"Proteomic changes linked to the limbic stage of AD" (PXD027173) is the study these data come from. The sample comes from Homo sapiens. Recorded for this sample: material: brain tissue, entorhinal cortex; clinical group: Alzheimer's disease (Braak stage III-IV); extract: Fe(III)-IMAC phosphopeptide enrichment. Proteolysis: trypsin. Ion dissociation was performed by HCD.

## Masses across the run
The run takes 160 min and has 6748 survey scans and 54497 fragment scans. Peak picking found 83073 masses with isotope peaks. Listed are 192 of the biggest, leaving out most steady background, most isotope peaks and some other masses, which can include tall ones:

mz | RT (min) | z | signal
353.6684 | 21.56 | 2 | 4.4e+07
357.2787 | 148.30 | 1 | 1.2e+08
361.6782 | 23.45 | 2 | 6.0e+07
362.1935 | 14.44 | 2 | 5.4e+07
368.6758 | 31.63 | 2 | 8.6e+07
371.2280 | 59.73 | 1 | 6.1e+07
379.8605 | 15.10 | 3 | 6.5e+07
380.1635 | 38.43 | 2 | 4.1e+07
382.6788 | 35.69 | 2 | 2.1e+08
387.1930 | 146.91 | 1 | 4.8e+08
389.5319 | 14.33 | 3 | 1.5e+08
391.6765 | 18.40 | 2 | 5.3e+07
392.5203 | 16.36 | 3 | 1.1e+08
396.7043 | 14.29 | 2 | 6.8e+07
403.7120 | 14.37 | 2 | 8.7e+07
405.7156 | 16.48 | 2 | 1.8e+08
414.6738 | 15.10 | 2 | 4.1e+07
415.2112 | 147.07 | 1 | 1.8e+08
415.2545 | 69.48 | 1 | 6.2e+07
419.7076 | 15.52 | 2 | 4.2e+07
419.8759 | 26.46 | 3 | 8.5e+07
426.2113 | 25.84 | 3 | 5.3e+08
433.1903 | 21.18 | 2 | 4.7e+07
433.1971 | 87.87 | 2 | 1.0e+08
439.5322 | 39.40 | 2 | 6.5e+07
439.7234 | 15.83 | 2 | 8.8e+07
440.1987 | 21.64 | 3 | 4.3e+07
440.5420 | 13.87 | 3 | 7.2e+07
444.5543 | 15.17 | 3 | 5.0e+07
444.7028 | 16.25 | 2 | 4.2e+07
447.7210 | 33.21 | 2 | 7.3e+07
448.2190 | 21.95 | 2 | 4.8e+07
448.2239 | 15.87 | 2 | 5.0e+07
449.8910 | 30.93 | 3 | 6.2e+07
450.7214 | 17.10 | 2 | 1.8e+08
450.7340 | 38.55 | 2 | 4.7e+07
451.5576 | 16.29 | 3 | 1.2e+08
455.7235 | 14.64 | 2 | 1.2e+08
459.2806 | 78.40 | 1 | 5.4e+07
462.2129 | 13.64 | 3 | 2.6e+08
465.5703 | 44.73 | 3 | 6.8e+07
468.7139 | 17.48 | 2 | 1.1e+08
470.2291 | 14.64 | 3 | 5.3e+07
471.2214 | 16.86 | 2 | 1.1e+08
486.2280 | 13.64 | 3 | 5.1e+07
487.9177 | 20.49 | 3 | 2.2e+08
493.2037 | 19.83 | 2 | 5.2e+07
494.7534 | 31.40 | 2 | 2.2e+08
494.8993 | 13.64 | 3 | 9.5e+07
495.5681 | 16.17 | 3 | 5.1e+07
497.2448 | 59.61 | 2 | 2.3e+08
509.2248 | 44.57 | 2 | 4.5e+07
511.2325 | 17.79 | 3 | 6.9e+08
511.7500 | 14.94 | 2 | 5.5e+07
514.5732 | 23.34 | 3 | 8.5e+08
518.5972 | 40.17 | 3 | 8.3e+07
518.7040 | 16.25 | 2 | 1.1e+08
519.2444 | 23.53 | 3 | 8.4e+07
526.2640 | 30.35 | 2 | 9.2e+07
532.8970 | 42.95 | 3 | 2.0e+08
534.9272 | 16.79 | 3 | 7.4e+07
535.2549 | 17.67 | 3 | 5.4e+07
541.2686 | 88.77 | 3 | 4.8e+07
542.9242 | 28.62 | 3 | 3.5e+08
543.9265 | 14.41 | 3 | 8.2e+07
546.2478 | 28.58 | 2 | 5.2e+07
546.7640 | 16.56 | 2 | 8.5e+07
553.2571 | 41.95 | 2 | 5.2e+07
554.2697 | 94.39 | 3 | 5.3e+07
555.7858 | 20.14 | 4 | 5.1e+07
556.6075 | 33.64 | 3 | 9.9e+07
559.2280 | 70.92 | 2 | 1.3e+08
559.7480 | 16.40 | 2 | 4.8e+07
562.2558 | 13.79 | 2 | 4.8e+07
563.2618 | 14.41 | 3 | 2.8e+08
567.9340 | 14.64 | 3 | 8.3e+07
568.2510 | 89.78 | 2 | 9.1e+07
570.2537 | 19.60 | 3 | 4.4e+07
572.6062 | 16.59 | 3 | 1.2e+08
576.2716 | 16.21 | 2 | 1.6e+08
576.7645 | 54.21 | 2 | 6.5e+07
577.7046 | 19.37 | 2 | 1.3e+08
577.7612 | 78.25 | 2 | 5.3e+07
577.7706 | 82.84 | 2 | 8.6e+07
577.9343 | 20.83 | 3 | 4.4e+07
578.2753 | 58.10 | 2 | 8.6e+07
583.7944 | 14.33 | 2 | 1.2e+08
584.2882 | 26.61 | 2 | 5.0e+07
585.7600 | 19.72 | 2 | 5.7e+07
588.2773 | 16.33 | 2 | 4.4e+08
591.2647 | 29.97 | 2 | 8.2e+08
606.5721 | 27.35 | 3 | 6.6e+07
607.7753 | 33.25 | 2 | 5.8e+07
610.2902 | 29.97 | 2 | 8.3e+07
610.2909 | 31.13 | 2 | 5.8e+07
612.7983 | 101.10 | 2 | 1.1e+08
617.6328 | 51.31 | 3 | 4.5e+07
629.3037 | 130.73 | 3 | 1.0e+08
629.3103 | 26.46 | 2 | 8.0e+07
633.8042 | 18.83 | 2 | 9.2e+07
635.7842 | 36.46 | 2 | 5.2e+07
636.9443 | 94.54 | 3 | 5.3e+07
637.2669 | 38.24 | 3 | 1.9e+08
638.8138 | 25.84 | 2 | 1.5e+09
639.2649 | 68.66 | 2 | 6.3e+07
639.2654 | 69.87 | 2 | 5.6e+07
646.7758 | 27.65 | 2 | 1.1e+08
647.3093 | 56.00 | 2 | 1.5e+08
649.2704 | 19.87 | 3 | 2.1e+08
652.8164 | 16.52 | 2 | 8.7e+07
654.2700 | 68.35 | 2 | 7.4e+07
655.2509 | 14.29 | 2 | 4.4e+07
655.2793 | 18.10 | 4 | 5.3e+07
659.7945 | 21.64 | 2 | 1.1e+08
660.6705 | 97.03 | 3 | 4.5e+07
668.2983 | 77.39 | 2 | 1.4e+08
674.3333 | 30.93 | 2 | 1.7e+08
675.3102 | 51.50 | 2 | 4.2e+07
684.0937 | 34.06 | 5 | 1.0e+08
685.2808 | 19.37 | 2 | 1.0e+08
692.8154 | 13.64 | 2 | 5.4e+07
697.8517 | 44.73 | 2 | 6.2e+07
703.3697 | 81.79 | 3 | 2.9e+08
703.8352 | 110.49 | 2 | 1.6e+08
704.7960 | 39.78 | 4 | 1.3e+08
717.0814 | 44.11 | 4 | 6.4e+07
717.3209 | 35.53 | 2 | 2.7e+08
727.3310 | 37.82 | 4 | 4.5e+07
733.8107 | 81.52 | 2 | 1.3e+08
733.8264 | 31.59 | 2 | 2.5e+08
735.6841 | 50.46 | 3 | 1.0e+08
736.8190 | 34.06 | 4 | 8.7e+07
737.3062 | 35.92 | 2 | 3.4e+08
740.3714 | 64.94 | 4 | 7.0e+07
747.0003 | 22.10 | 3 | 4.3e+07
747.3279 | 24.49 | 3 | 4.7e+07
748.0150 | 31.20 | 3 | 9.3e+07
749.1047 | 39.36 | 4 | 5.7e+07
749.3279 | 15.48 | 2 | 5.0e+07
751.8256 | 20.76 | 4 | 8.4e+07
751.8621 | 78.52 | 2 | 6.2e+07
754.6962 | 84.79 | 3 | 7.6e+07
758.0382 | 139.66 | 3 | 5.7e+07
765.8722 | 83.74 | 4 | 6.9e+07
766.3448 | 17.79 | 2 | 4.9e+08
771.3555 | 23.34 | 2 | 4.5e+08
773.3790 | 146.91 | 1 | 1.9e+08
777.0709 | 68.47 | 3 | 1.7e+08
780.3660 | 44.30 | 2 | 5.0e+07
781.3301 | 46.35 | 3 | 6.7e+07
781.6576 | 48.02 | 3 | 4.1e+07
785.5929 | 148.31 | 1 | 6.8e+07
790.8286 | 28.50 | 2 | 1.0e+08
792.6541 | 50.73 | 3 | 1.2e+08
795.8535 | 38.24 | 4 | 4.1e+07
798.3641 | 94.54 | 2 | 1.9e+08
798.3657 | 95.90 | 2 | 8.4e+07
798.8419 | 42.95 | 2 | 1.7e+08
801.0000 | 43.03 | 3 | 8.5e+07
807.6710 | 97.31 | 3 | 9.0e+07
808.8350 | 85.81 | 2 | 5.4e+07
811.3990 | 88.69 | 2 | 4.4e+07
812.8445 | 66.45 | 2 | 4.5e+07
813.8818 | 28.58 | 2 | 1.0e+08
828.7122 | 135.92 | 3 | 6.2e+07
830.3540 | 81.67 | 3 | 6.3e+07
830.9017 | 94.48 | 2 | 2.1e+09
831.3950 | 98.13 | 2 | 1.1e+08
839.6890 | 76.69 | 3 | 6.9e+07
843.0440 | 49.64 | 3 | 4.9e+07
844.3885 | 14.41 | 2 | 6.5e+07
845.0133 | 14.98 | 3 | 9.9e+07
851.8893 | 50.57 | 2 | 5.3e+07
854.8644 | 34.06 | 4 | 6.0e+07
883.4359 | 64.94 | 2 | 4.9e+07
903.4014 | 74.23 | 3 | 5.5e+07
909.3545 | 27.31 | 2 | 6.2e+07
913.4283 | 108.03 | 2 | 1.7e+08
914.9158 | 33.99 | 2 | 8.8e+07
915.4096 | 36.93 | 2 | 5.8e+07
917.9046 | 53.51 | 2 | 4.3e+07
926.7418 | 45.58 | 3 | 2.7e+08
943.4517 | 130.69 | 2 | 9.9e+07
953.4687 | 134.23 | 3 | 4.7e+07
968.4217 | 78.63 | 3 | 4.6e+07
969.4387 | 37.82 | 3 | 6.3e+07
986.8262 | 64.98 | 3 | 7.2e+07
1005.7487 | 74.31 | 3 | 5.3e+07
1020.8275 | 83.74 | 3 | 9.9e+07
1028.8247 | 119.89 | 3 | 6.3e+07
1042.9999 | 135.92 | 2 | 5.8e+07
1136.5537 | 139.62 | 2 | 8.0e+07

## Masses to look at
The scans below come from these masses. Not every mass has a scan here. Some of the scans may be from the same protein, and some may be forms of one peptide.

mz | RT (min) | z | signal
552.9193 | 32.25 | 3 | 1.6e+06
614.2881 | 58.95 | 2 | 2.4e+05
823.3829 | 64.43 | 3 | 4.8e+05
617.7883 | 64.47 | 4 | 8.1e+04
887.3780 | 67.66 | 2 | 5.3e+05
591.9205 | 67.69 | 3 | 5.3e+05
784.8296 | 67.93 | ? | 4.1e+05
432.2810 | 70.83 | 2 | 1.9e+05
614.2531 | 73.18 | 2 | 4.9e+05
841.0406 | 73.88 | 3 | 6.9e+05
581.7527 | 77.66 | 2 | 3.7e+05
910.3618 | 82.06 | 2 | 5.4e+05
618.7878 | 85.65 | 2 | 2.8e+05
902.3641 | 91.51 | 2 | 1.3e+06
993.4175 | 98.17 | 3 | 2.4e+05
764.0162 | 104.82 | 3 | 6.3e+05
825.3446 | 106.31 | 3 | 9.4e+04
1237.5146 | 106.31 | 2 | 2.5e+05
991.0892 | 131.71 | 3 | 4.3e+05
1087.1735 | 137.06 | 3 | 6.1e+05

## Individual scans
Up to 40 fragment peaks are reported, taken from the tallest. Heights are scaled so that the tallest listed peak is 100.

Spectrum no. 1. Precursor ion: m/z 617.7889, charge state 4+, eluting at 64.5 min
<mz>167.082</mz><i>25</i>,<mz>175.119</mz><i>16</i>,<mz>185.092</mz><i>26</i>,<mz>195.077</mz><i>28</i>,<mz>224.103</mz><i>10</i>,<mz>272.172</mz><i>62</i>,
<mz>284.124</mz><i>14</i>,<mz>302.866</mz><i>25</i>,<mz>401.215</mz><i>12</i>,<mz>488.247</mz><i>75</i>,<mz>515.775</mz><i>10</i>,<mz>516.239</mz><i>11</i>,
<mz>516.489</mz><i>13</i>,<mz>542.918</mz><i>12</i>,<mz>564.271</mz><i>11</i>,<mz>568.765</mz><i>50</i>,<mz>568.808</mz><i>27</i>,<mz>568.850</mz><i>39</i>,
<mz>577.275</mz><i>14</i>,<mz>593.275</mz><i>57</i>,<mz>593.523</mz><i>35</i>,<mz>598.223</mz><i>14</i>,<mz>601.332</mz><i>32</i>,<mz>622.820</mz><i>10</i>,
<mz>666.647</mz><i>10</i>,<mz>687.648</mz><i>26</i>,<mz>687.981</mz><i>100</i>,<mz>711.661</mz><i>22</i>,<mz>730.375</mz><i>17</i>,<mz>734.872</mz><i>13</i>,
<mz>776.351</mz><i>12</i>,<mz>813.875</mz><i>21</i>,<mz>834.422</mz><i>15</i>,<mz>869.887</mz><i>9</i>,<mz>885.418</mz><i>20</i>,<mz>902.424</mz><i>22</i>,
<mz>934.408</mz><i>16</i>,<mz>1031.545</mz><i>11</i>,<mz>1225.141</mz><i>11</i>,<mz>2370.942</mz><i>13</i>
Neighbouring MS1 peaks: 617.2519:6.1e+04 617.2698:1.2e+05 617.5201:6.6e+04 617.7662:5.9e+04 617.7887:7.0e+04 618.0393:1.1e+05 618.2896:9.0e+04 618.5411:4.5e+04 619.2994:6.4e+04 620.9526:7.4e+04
Proposed peptide: DPALC(cam)QHKPLT(ph)PQGDELSEPR
Conf.: 0.90
Interpreted peaks: y1 at 175.119; y2 at 272.172; y3 at 401.215; y4 at 488.247; y5 at 601.332; y6 at 730.375; y8 at 902.424; y10^2 at 564.271; b3 at 284.124; b15^2 at 869.887; b16^2 at 934.408; b2-H2O at 195.077; b13-H3PO4^2 at 734.872; b16-H3PO4^2 at 885.418; a2 at 185.092

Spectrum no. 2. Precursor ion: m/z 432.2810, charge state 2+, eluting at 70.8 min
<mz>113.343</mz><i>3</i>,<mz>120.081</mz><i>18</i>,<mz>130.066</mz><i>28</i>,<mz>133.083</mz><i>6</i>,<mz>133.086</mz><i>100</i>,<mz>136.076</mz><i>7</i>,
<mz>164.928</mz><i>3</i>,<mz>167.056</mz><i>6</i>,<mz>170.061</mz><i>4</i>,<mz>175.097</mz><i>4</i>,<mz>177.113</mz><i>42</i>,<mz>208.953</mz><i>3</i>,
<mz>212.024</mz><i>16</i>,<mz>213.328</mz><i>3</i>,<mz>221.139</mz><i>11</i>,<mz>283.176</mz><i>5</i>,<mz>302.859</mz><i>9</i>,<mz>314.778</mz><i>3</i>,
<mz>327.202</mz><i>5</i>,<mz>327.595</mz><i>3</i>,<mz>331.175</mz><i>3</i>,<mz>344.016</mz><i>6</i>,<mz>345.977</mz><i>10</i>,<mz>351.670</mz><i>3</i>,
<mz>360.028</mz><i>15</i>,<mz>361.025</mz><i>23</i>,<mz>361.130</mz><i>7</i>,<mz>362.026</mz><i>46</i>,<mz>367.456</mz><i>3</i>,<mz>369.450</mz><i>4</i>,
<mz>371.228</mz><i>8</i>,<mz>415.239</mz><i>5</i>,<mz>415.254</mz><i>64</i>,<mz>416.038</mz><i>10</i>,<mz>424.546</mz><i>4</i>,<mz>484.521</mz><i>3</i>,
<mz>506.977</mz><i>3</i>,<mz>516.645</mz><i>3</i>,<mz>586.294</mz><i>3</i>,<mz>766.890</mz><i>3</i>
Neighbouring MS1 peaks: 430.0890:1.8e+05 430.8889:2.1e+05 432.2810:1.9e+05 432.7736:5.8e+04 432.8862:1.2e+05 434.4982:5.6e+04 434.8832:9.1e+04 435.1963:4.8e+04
Proposed peptide: no peptide assigned

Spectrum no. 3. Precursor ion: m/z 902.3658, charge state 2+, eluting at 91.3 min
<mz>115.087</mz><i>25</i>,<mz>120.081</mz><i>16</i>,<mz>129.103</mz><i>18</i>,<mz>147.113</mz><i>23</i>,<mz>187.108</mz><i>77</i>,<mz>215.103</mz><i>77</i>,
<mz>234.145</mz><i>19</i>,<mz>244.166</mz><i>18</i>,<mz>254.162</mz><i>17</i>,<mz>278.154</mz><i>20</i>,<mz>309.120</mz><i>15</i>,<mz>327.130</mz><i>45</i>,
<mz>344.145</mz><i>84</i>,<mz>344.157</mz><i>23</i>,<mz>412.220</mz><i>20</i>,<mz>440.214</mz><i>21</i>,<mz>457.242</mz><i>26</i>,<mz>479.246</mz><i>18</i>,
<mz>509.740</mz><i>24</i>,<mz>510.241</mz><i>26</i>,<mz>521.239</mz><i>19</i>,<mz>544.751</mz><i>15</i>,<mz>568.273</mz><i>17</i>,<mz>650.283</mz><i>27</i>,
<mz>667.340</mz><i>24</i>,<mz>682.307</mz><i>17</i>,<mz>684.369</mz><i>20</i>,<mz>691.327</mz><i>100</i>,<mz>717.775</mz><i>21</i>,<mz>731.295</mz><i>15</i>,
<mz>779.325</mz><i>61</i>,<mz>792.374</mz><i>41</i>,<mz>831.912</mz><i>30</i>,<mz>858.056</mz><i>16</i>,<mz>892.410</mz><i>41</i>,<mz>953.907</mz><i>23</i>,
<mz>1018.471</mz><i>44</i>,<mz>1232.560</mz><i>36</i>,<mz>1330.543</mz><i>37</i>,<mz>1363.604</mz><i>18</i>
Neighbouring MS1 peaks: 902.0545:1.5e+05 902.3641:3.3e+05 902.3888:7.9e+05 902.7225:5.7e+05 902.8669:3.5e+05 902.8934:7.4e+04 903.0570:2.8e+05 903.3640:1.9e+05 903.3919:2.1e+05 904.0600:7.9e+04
Proposed peptide: DVEMGNS(ph)VIEENEMK
Conf.: 0.99
Interpreted peaks: y1 at 147.113; y2 at 278.154; y4 at 521.239; y5 at 650.283; y6 at 779.325; y7 at 892.410; b2 at 215.103; b3 at 344.145; y1-H2O at 129.103; a2 at 187.108

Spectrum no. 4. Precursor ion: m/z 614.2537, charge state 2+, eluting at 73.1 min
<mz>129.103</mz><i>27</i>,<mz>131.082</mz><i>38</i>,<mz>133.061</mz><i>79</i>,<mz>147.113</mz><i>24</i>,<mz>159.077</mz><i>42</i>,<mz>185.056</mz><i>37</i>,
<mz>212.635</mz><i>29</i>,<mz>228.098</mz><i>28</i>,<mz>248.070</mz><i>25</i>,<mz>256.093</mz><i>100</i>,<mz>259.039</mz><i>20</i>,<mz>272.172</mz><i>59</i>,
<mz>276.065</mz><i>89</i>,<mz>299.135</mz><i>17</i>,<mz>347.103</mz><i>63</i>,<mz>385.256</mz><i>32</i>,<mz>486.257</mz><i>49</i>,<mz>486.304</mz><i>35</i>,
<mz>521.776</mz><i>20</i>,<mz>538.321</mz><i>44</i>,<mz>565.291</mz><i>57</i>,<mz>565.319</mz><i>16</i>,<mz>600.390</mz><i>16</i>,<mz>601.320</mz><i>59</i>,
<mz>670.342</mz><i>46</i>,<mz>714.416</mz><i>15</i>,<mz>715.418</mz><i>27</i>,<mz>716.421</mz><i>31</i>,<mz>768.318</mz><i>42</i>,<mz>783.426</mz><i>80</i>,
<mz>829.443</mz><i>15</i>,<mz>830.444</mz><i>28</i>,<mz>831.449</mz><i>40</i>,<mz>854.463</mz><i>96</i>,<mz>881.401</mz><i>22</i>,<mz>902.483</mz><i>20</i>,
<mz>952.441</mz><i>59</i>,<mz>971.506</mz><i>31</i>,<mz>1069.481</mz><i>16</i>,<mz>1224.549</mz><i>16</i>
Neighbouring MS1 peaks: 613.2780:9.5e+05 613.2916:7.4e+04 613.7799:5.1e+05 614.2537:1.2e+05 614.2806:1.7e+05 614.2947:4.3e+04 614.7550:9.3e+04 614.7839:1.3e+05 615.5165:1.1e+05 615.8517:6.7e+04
Proposed peptide: DC(cam)ALS(ph)PDELK
Conf.: 0.99
Interpreted peaks: y1 at 147.113; y5 at 601.320; y6 at 768.318; y7 at 881.401; y8 at 952.441; b2 at 276.065; b3 at 347.103; y1-H2O at 129.103; y4-H2O at 486.257; y6-H3PO4 at 670.342; y7-H3PO4 at 783.426; y8-H3PO4 at 854.463; a2 at 248.070

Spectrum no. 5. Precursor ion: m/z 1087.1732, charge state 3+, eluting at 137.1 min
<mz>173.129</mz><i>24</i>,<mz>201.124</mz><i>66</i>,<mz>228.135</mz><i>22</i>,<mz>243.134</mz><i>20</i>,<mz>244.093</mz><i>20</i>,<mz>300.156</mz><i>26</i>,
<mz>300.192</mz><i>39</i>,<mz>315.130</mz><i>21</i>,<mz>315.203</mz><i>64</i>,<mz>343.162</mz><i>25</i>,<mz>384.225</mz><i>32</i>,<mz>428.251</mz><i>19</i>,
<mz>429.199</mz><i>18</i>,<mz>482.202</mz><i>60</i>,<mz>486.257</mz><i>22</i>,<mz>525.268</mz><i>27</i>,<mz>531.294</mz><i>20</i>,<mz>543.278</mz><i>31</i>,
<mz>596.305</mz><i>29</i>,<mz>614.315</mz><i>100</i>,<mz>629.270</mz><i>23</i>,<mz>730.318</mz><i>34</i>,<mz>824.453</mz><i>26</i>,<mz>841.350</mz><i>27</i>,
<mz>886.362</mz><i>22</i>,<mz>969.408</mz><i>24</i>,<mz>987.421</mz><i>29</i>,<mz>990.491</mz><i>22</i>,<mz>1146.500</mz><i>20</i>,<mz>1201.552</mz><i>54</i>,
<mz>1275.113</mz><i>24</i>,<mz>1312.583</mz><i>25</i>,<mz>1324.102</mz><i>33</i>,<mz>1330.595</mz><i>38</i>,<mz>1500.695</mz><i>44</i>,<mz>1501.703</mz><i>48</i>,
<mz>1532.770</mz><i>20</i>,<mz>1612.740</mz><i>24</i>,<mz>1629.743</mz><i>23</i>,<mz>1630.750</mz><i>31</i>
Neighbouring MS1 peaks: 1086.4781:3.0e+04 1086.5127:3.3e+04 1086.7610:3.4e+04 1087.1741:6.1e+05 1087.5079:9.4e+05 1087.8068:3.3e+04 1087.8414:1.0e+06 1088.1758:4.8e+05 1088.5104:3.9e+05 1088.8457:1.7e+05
Proposed peptide: SLVQDAPLSDC(cam)TETIEGLELTEQTFS(ph)PAK
Conf.: 0.99
Interpreted peaks: y3 at 315.203; y4 at 482.202; y5 at 629.270; y6 at 730.318; y8 at 987.421; y10 at 1201.552; y11 at 1330.595; y13 at 1500.695; y14 at 1629.743; b2 at 201.124; b3 at 300.192; b4 at 428.251; b5 at 543.278; b6 at 614.315; b8 at 824.453; y4-H3PO4 at 384.225; y5-H3PO4 at 531.294; y7-NH3 at 841.350; y8-H2O at 969.408; y9-H3PO4 at 990.491; y11-H2O at 1312.583; b5-H2O at 525.268; b6-H2O at 596.305; a2 at 173.129; VQ internal at 228.135; IE internal at 243.134; QD internal at 244.093; IEG internal at 300.156; QDA internal at 315.130; VQD internal at 343.162; EGLE internal at 429.199; y13+i at 1501.703; y14+i at 1630.750

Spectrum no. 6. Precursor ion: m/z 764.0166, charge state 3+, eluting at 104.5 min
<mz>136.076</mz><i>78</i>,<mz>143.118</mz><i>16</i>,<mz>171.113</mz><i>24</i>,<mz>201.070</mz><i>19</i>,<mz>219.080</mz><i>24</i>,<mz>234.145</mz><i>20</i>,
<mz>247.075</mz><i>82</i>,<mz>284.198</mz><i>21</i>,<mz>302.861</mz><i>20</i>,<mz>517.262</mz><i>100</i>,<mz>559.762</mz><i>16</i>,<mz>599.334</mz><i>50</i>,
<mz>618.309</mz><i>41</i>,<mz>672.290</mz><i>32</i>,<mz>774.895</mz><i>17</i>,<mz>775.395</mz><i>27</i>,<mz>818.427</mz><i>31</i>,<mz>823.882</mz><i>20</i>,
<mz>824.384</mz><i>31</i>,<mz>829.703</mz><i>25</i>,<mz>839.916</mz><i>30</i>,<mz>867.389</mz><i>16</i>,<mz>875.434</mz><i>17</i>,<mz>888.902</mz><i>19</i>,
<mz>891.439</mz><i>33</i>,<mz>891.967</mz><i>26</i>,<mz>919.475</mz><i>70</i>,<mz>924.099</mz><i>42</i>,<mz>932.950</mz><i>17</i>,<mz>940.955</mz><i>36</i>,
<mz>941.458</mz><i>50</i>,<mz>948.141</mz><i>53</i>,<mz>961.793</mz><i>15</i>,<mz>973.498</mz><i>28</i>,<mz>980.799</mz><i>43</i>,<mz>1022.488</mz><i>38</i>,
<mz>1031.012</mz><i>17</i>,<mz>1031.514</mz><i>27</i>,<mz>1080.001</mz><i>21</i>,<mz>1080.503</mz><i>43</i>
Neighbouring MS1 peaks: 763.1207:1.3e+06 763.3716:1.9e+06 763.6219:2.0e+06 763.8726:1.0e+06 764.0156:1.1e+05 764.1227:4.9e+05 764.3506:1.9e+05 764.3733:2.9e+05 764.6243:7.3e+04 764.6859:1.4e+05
Proposed peptide: MDYGEELRS(ph)PITSLTPGESK
Conf.: 0.90
Interpreted peaks: y2 at 234.145; y5 at 517.262; y6 at 618.309; y8 at 818.427; y9 at 919.475; y17^2 at 940.955; y18^2 at 1022.488; y19^2 at 1080.001; b2 at 247.075; y14-NH3^2 at 774.895; y17-H3PO4^2 at 891.967; y18-H3PO4^2 at 973.498; y19-H3PO4^2 at 1031.012; a2 at 219.080; immonium Y at 136.076; y14-NH3^2+i at 775.395; y17^2+i at 941.458; y19-H3PO4^2+i at 1031.514; y19^2+i at 1080.503

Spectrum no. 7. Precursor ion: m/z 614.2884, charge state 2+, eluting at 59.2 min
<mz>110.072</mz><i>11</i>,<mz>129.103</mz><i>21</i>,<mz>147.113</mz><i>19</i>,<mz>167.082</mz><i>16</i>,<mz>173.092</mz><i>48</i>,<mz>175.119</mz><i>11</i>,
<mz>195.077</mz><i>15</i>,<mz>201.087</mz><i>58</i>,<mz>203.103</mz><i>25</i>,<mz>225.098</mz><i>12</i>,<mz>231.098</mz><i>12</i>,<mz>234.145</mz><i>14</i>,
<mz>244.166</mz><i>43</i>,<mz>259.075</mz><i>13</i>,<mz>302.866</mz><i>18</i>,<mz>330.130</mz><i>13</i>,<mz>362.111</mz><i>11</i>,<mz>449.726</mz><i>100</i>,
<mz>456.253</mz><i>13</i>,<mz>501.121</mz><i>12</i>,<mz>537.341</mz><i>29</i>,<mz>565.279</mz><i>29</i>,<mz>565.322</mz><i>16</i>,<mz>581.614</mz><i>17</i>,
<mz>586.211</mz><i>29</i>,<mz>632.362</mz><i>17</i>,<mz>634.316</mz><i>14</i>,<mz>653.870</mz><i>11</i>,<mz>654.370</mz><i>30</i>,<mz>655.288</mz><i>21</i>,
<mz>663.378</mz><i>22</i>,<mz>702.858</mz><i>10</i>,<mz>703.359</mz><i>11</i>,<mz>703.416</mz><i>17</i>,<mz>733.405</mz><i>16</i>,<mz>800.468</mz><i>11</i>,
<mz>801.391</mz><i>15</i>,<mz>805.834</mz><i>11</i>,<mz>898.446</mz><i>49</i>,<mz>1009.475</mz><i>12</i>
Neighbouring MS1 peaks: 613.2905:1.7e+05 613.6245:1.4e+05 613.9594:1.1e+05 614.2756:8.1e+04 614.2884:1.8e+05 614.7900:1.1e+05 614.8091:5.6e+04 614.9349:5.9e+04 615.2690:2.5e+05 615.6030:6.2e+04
Proposed peptide: AEEPPS(ph)PPVPK
Conf.: 0.99
Interpreted peaks: y1 at 147.113; y2 at 244.166; y5 at 537.341; y7 at 801.391; y8 at 898.446; y8^2 at 449.726; b2 at 201.087; b3 at 330.130; y1-H2O at 129.103; y7-H3PO4 at 703.416; y8-H3PO4 at 800.468; y9-H2O at 1009.475; a2 at 173.092; PPS(ph) internal at 362.111; PPS(ph)PPV internal at 655.288

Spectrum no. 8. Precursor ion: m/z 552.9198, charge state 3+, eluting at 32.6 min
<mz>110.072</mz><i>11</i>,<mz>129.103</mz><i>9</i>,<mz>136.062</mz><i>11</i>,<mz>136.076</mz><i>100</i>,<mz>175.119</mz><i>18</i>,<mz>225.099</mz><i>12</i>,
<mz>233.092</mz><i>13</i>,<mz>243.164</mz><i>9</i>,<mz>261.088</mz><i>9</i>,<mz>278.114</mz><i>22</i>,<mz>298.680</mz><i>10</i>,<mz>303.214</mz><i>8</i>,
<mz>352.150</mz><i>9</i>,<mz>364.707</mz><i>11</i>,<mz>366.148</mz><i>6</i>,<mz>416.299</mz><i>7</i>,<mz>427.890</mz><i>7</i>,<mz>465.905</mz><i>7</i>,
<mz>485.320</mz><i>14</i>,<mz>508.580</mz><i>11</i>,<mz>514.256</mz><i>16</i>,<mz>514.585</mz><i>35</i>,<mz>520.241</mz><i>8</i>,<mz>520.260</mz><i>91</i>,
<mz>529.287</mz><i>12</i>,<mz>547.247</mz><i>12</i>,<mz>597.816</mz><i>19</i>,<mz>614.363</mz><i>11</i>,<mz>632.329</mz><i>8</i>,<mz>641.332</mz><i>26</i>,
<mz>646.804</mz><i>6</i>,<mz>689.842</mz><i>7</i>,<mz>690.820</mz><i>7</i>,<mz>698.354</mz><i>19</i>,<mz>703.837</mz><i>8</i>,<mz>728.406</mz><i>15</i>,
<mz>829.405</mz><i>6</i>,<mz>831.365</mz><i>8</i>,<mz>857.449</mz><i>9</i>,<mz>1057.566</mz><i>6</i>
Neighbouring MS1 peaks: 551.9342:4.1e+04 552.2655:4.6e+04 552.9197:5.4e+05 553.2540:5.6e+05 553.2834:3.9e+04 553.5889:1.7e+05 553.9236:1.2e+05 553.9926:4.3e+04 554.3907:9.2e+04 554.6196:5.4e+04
Proposed peptide: YNSHSLENES(ph)IKR
Conf.: 0.99
Interpreted peaks: y1 at 175.119; y2 at 303.214; y3 at 416.299; y10^2 at 646.804; b2 at 278.114; b7 at 831.365; y4-H3PO4 at 485.320; y4-H3PO4^2 at 243.164; y5-H3PO4 at 614.363; y6-H3PO4 at 728.406; y6-H3PO4^2 at 364.707; y7-H3PO4 at 857.449; y9-H3PO4 at 1057.566; y9-H3PO4^2 at 529.287; y10-H3PO4^2 at 597.816; y11-H3PO4^2 at 641.332; y12-H3PO4^2 at 698.354; b2-NH3 at 261.088; p-H3PO4^3 at 520.260; p-NH3^3 at 547.247; SH internal at 225.099; immonium H at 110.072; immonium Y at 136.076

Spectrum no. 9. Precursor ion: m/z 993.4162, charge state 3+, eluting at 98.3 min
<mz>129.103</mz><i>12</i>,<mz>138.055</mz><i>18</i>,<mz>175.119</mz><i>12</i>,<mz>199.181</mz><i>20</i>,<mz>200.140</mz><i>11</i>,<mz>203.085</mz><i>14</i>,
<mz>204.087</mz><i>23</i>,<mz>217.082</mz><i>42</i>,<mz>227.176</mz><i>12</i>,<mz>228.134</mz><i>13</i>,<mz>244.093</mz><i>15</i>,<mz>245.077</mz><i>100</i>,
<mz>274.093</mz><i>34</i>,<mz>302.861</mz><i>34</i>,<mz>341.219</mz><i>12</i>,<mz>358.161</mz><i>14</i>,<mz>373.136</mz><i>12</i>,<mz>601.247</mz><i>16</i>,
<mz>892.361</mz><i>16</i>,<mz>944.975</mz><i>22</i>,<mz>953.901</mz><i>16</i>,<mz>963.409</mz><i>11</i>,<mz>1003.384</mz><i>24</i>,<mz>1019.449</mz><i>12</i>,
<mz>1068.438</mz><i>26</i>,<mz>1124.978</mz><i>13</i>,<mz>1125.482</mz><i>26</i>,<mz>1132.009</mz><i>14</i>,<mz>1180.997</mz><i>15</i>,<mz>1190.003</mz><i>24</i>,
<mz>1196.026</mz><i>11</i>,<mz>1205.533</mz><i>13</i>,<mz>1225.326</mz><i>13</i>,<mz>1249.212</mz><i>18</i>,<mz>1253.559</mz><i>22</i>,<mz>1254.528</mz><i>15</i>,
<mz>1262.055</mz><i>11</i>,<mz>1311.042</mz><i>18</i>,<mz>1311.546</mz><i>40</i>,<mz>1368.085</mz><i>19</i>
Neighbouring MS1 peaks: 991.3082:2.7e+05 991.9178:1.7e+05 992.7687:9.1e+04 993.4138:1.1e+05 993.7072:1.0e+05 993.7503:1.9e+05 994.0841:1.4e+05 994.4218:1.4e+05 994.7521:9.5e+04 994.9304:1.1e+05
Proposed peptide: DELNEELIQEES(ph)SEDEGEYEEVRK
Conf.: 0.50
Could also be: DELNEELIQEESS(ph)EDEGEYEEVRK - 0.40
Localization is not certain.
Interpreted peaks for the leading candidate: y10 at 1253.559; y17^2 at 1068.438; y18^2 at 1124.978; y21^2 at 1311.042; b2 at 245.077; b3 at 358.161; b5 at 601.247; y1-H2O at 129.103; y16-NH3^2 at 1003.384; y17-H3PO4^2 at 1019.449; y19-NH3^2 at 1180.997; y21-H3PO4^2 at 1262.055; a2 at 217.082; NEE internal at 373.136; y18^2+i at 1125.482; y21^2+i at 1311.546

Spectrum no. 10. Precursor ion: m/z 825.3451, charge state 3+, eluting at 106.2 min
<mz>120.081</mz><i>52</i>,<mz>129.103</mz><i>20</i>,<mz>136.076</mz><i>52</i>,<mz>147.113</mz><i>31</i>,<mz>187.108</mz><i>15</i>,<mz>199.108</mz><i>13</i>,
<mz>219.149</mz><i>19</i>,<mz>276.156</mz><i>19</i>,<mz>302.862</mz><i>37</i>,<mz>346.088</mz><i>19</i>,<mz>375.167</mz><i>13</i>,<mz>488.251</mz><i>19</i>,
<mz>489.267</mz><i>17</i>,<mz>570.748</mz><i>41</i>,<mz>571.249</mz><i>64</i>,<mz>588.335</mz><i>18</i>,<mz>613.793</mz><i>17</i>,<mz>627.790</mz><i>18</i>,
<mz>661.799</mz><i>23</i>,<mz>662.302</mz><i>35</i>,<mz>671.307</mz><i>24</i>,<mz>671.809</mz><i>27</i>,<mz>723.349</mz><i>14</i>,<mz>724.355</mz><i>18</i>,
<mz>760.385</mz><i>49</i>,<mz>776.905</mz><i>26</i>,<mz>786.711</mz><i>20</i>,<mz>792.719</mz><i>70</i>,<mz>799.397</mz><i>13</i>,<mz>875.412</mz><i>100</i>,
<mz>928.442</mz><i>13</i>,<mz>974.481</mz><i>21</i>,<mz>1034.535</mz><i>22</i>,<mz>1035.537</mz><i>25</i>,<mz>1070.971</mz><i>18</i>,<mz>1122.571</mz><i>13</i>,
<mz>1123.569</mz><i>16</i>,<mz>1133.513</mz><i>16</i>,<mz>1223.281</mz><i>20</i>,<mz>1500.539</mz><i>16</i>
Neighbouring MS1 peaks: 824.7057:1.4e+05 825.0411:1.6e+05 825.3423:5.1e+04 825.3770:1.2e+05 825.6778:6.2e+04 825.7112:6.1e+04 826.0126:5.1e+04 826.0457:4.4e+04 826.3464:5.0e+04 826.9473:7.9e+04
Proposed peptide: NPYLLS(ph)EEEDDDVDGDVNVEK
Conf.: 0.99
Interpreted peaks: y1 at 147.113; y2 at 276.156; y4 at 489.267; y5 at 588.335; y7 at 760.385; y8 at 875.412; y9 at 974.481; b3 at 375.167; b4 at 488.251; b12 at 1500.539; y1-H2O at 129.103; b7-H3PO4 at 799.397; b8-H3PO4 at 928.442; DDD internal at 346.088; immonium Y at 136.076

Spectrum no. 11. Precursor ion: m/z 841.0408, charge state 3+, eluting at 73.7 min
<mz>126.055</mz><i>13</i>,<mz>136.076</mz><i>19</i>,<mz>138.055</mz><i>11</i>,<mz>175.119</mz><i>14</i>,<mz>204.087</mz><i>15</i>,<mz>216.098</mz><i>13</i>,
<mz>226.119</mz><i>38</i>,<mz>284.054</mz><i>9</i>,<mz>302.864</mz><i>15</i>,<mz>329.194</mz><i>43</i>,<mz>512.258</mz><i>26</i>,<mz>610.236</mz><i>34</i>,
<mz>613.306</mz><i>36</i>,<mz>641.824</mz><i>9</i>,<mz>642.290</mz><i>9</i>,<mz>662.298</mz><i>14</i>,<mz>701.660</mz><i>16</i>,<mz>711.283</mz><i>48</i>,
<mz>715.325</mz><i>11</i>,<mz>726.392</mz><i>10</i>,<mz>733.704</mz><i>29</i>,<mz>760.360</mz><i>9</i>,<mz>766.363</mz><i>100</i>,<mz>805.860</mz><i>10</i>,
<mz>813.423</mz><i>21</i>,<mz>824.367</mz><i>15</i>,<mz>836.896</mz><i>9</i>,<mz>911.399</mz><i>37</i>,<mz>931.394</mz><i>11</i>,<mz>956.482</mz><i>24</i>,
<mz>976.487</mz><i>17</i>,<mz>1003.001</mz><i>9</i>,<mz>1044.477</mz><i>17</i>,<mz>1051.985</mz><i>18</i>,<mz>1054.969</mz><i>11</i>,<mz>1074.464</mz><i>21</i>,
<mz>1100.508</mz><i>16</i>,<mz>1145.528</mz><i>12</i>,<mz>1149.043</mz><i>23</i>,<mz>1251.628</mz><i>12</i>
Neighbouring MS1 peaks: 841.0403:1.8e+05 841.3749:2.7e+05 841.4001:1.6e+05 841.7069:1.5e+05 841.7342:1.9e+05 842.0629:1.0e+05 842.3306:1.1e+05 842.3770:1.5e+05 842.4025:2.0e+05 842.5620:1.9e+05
Proposed peptide: GTLTSHC(cam)SSLTSSQYSLTGGS(ph)PGR
Conf.: 0.90
Interpreted peaks: y1 at 175.119; y3 at 329.194; y6 at 610.236; y7 at 711.283; y8 at 824.367; y9 at 911.399; y10 at 1074.464; b9 at 931.394; b10 at 1044.477; b11 at 1145.528; b15^2 at 805.860; y6-H3PO4 at 512.258; y7-H3PO4 at 613.306; y8-H3PO4 at 726.392; y9-H3PO4 at 813.423; y10-H3PO4 at 976.487; b14-H2O^2 at 715.325; SQ internal at 216.098; immonium Y at 136.076

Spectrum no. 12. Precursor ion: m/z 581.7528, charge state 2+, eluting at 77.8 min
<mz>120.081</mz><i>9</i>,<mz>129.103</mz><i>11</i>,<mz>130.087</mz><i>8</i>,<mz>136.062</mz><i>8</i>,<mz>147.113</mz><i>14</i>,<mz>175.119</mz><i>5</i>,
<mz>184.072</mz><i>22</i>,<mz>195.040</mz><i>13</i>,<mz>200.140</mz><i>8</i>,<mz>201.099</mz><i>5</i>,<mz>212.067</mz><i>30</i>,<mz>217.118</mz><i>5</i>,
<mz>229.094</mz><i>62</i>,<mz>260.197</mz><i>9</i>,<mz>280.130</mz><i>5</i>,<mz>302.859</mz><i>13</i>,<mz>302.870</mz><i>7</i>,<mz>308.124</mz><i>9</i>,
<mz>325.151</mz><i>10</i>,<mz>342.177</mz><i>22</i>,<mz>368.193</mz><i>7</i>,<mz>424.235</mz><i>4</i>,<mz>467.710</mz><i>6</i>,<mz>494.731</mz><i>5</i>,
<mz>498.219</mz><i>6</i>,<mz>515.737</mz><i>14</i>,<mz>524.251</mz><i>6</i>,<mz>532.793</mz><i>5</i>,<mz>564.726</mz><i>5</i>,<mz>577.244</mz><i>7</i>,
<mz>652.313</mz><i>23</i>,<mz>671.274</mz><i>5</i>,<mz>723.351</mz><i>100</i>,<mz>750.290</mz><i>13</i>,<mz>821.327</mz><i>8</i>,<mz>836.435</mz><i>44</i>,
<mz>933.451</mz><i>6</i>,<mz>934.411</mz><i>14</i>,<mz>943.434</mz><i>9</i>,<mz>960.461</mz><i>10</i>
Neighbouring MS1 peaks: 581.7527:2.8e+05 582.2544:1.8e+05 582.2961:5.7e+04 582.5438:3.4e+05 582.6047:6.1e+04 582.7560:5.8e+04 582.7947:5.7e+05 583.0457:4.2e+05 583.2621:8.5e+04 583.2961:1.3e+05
Proposed peptide: NNLAS(ph)C(cam)YLK
Conf.: 0.99
Interpreted peaks: y1 at 147.113; y2 at 260.197; y5 at 750.290; y6 at 821.327; y7 at 934.411; y7^2 at 467.710; b2 at 229.094; b3 at 342.177; y1-H2O at 129.103; y1-NH3 at 130.087; y5-H3PO4 at 652.313; y6-H3PO4 at 723.351; y7-H3PO4 at 836.435; b2-NH3 at 212.067; b3-NH3 at 325.151; a2 at 201.099

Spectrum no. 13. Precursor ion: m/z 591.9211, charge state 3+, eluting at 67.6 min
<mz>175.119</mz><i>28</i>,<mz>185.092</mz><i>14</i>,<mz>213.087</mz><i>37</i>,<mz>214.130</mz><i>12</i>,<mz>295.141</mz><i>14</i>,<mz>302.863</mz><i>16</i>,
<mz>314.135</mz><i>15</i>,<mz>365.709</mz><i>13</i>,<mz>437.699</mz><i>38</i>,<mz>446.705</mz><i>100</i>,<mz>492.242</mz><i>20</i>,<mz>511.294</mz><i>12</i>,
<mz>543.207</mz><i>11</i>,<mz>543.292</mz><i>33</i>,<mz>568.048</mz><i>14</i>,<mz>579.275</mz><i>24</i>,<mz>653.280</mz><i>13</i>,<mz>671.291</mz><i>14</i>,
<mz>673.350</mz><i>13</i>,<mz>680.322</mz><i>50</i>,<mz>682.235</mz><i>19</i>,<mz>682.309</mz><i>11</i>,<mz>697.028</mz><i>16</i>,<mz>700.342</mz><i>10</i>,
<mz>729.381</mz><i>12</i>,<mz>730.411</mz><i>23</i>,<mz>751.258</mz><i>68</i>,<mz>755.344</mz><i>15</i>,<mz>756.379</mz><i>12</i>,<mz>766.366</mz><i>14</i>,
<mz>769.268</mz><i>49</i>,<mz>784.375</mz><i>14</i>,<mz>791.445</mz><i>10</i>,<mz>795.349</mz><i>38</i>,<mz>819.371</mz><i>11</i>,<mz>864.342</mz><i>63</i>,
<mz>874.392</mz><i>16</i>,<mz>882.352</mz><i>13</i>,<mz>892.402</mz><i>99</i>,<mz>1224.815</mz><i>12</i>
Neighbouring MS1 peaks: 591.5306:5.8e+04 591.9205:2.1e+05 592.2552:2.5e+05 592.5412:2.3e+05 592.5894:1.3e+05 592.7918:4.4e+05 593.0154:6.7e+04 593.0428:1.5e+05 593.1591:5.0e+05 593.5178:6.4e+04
Proposed peptide: RGS(ph)WDSLPDTSTTDR
Conf.: 0.99
Interpreted peaks: y1 at 175.119; y4 at 492.242; y5 at 579.275; y6 at 680.322; y7 at 795.349; y8 at 892.402; y8^2 at 446.705; b2 at 214.130; b5 at 682.235; b6 at 769.268; b7 at 882.352; y8-H2O at 874.392; y8-H2O^2 at 437.699; b6-H3PO4 at 671.291; b6-H2O at 751.258; b7-H3PO4 at 784.375; b7-H2O at 864.342; PD-CO internal at 185.092; PD internal at 213.087; PDT internal at 314.135

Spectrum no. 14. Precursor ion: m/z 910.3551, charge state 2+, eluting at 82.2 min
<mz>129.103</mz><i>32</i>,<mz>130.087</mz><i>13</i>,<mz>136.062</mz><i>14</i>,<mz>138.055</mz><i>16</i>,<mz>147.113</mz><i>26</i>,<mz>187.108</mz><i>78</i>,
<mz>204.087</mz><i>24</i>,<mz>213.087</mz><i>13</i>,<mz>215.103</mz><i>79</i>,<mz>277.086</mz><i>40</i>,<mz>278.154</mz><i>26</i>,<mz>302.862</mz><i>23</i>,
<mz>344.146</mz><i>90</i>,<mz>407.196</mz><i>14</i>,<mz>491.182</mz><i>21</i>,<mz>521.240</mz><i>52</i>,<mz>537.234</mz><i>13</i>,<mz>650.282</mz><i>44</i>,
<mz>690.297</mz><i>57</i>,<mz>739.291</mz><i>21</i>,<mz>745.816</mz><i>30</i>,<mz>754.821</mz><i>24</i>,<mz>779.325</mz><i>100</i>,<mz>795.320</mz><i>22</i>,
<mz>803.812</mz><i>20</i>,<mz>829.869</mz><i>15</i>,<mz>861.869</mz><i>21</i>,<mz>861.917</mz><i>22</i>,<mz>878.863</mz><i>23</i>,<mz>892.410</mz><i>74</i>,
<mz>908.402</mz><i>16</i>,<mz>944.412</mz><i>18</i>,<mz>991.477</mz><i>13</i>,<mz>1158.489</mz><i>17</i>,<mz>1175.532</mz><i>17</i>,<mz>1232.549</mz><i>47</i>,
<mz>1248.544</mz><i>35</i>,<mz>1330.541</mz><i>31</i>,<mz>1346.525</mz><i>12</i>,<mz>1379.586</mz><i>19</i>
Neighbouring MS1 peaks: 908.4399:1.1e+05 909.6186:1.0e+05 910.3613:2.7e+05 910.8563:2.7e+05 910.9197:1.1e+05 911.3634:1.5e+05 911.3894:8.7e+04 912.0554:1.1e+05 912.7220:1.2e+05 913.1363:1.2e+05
Relative to scan 3, the neutral mass is about 15.98 Da heavier. Shared peaks include that scan's b2, b3, y1, y2, y4, y5, y6 and y7.
Proposed peptide: DVEM(ox)GNS(ph)VIEENEMK
Conf.: 0.90
Interpreted peaks: y1 at 147.113; y2 at 278.154; y3 at 407.196; y4 at 521.240; y5 at 650.282; y6 at 779.325; y7 at 892.410; y8 at 991.477; b2 at 215.103; b3 at 344.146; b4 at 491.182; y1-H2O at 129.103; y1-NH3 at 130.087; a2 at 187.108; EM(ox) internal at 277.086

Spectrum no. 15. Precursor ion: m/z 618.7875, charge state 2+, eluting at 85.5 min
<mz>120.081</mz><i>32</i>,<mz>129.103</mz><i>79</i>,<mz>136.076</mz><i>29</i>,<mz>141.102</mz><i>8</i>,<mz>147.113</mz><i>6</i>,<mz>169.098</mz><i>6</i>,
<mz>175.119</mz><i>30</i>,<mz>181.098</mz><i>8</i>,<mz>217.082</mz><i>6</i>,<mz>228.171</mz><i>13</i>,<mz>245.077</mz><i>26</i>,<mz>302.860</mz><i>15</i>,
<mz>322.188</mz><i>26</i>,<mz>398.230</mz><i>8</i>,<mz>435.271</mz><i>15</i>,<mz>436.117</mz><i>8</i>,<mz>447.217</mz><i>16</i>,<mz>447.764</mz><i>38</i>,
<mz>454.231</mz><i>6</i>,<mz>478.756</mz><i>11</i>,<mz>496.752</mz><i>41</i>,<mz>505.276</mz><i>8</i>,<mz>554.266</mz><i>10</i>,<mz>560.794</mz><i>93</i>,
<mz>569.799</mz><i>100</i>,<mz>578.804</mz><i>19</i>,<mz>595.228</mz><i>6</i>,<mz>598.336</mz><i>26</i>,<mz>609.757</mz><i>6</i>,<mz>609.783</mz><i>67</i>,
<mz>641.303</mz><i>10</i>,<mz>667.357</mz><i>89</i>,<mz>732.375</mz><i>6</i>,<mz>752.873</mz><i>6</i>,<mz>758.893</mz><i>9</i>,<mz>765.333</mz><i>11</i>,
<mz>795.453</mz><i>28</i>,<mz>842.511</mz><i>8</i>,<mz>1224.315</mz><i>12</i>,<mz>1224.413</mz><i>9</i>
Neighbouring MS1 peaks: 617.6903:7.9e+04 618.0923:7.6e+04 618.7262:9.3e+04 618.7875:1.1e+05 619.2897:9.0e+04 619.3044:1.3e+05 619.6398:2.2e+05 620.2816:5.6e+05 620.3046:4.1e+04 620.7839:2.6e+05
Proposed peptide: EDVKS(ph)YLFR
Conf.: 0.99
Interpreted peaks: y1 at 175.119; y2 at 322.188; y3 at 435.271; y4 at 598.336; y5 at 765.333; y6^2 at 447.217; y7^2 at 496.752; y8^2 at 554.266; b2 at 245.077; y5-H3PO4 at 667.357; y6-H3PO4 at 795.453; y6-H3PO4^2 at 398.230; y7-H3PO4^2 at 447.764; y8-H3PO4^2 at 505.276; b4-H2O at 454.231; a2 at 217.082; p-H3PO4^2 at 569.799; p-H2O^2 at 609.783; VK internal at 228.171; immonium F at 120.081; immonium Y at 136.076

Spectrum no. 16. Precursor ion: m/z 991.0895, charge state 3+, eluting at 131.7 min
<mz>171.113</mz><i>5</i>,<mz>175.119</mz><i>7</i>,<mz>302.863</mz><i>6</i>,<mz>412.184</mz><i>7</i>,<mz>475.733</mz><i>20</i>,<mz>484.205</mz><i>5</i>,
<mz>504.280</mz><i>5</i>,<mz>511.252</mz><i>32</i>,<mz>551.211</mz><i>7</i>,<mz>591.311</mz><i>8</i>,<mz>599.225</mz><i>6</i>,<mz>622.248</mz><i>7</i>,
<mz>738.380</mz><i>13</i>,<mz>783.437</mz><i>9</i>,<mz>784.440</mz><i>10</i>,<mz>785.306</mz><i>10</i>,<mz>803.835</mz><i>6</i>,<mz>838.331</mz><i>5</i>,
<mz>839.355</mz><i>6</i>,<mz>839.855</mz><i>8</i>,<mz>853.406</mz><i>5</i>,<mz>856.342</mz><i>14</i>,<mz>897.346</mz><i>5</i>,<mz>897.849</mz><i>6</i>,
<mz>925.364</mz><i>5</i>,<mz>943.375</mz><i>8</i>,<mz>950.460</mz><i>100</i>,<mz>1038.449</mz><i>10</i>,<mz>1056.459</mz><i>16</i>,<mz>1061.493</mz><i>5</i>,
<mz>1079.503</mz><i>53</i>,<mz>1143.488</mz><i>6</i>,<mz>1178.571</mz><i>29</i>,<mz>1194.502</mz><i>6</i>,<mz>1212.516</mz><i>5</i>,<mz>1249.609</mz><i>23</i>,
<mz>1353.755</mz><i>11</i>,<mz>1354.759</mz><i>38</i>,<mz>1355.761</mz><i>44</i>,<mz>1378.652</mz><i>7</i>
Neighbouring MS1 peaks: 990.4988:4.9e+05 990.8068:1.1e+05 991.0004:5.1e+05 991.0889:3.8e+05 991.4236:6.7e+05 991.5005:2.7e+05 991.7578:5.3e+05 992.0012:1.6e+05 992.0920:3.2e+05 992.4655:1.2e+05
Proposed peptide: EHNSMWASLSS(ph)PDAEAVEPDFSSIER
Conf.: 0.95
Interpreted peaks: y1 at 175.119; y4 at 504.280; y5 at 591.311; y6 at 738.380; y7 at 853.406; y8 at 950.460; y8^2 at 475.733; y9 at 1079.503; y10 at 1178.571; y11 at 1249.609; y12 at 1378.652; b5 at 599.225; b6 at 785.306; b7 at 856.342; b8 at 943.375; b9 at 1056.459; b10 at 1143.488; b16^2 at 897.346; y9-H2O at 1061.493; b7-H2O at 838.331; b8-H2O at 925.364; b9-H2O at 1038.449; b11-H3PO4 at 1212.516; AV internal at 171.113; PDAEA internal at 484.205; b16^2+i at 897.849

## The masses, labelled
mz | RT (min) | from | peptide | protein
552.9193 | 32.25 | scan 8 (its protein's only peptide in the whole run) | YNSHSLENES(ph)IKR | MTM1 (rests on one peptide)
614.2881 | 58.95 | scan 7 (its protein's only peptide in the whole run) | AEEPPS(ph)PPVPK | DCAF5 (rests on one peptide)
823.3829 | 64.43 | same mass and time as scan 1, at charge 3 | DPALC(cam)QHKPLT(ph)PQGDELSEPR | USP32
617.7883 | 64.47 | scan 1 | DPALC(cam)QHKPLT(ph)PQGDELSEPR | USP32
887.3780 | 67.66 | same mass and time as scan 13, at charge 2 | RGS(ph)WDSLPDTSTTDR | LURAP1
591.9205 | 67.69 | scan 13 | RGS(ph)WDSLPDTSTTDR | LURAP1
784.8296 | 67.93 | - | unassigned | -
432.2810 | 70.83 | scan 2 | unassigned | -
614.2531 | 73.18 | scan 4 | DC(cam)ALS(ph)PDELK | RHOT1
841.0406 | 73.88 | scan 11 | GTLTSHC(cam)SSLTSSQYSLTGGS(ph)PGR | LURAP1
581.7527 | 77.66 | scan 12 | NNLAS(ph)C(cam)YLK | KLC1 (or a close relative)
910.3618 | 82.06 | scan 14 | DVEM(ox)GNS(ph)VIEENEMK | SLC1A3
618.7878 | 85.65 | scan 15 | EDVKS(ph)YLFR | SLC1A3
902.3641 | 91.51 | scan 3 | DVEMGNS(ph)VIEENEMK | SLC1A3
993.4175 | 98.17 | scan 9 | DELNEELIQEES(ph)SEDEGEYEEVRK (site uncertain) | NEMF
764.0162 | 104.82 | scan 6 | MDYGEELRS(ph)PITSLTPGESK | SYT11
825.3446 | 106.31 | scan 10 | NPYLLS(ph)EEEDDDVDGDVNVEK | NEMF
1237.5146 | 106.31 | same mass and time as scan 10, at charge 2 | NPYLLS(ph)EEEDDDVDGDVNVEK | NEMF
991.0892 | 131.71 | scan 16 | EHNSMWASLSS(ph)PDAEAVEPDFSSIER | INF2
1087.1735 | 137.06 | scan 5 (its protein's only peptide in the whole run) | SLVQDAPLSDC(cam)TETIEGLELTEQTFS(ph)PAK | ADD1 (rests on one peptide)

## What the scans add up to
- Scans 3, 14 and 15: 2 peptides of Excitatory amino acid transporter 1 (SLC1A3, P43003). These scans cover residues 39-47 and 506-520 of its 542 residues.
- Scans 9 and 10: 2 peptides of Ribosome quality control complex subunit NEMF (NEMF, O60524). These scans cover residues 412-432 and 736-759 of its 1076 residues.
- Scans 11 and 13: 2 peptides of Leucine rich adaptor protein 1 (LURAP1, Q96LR2). These scans cover residues 98-121 and 124-138 of its 239 residues.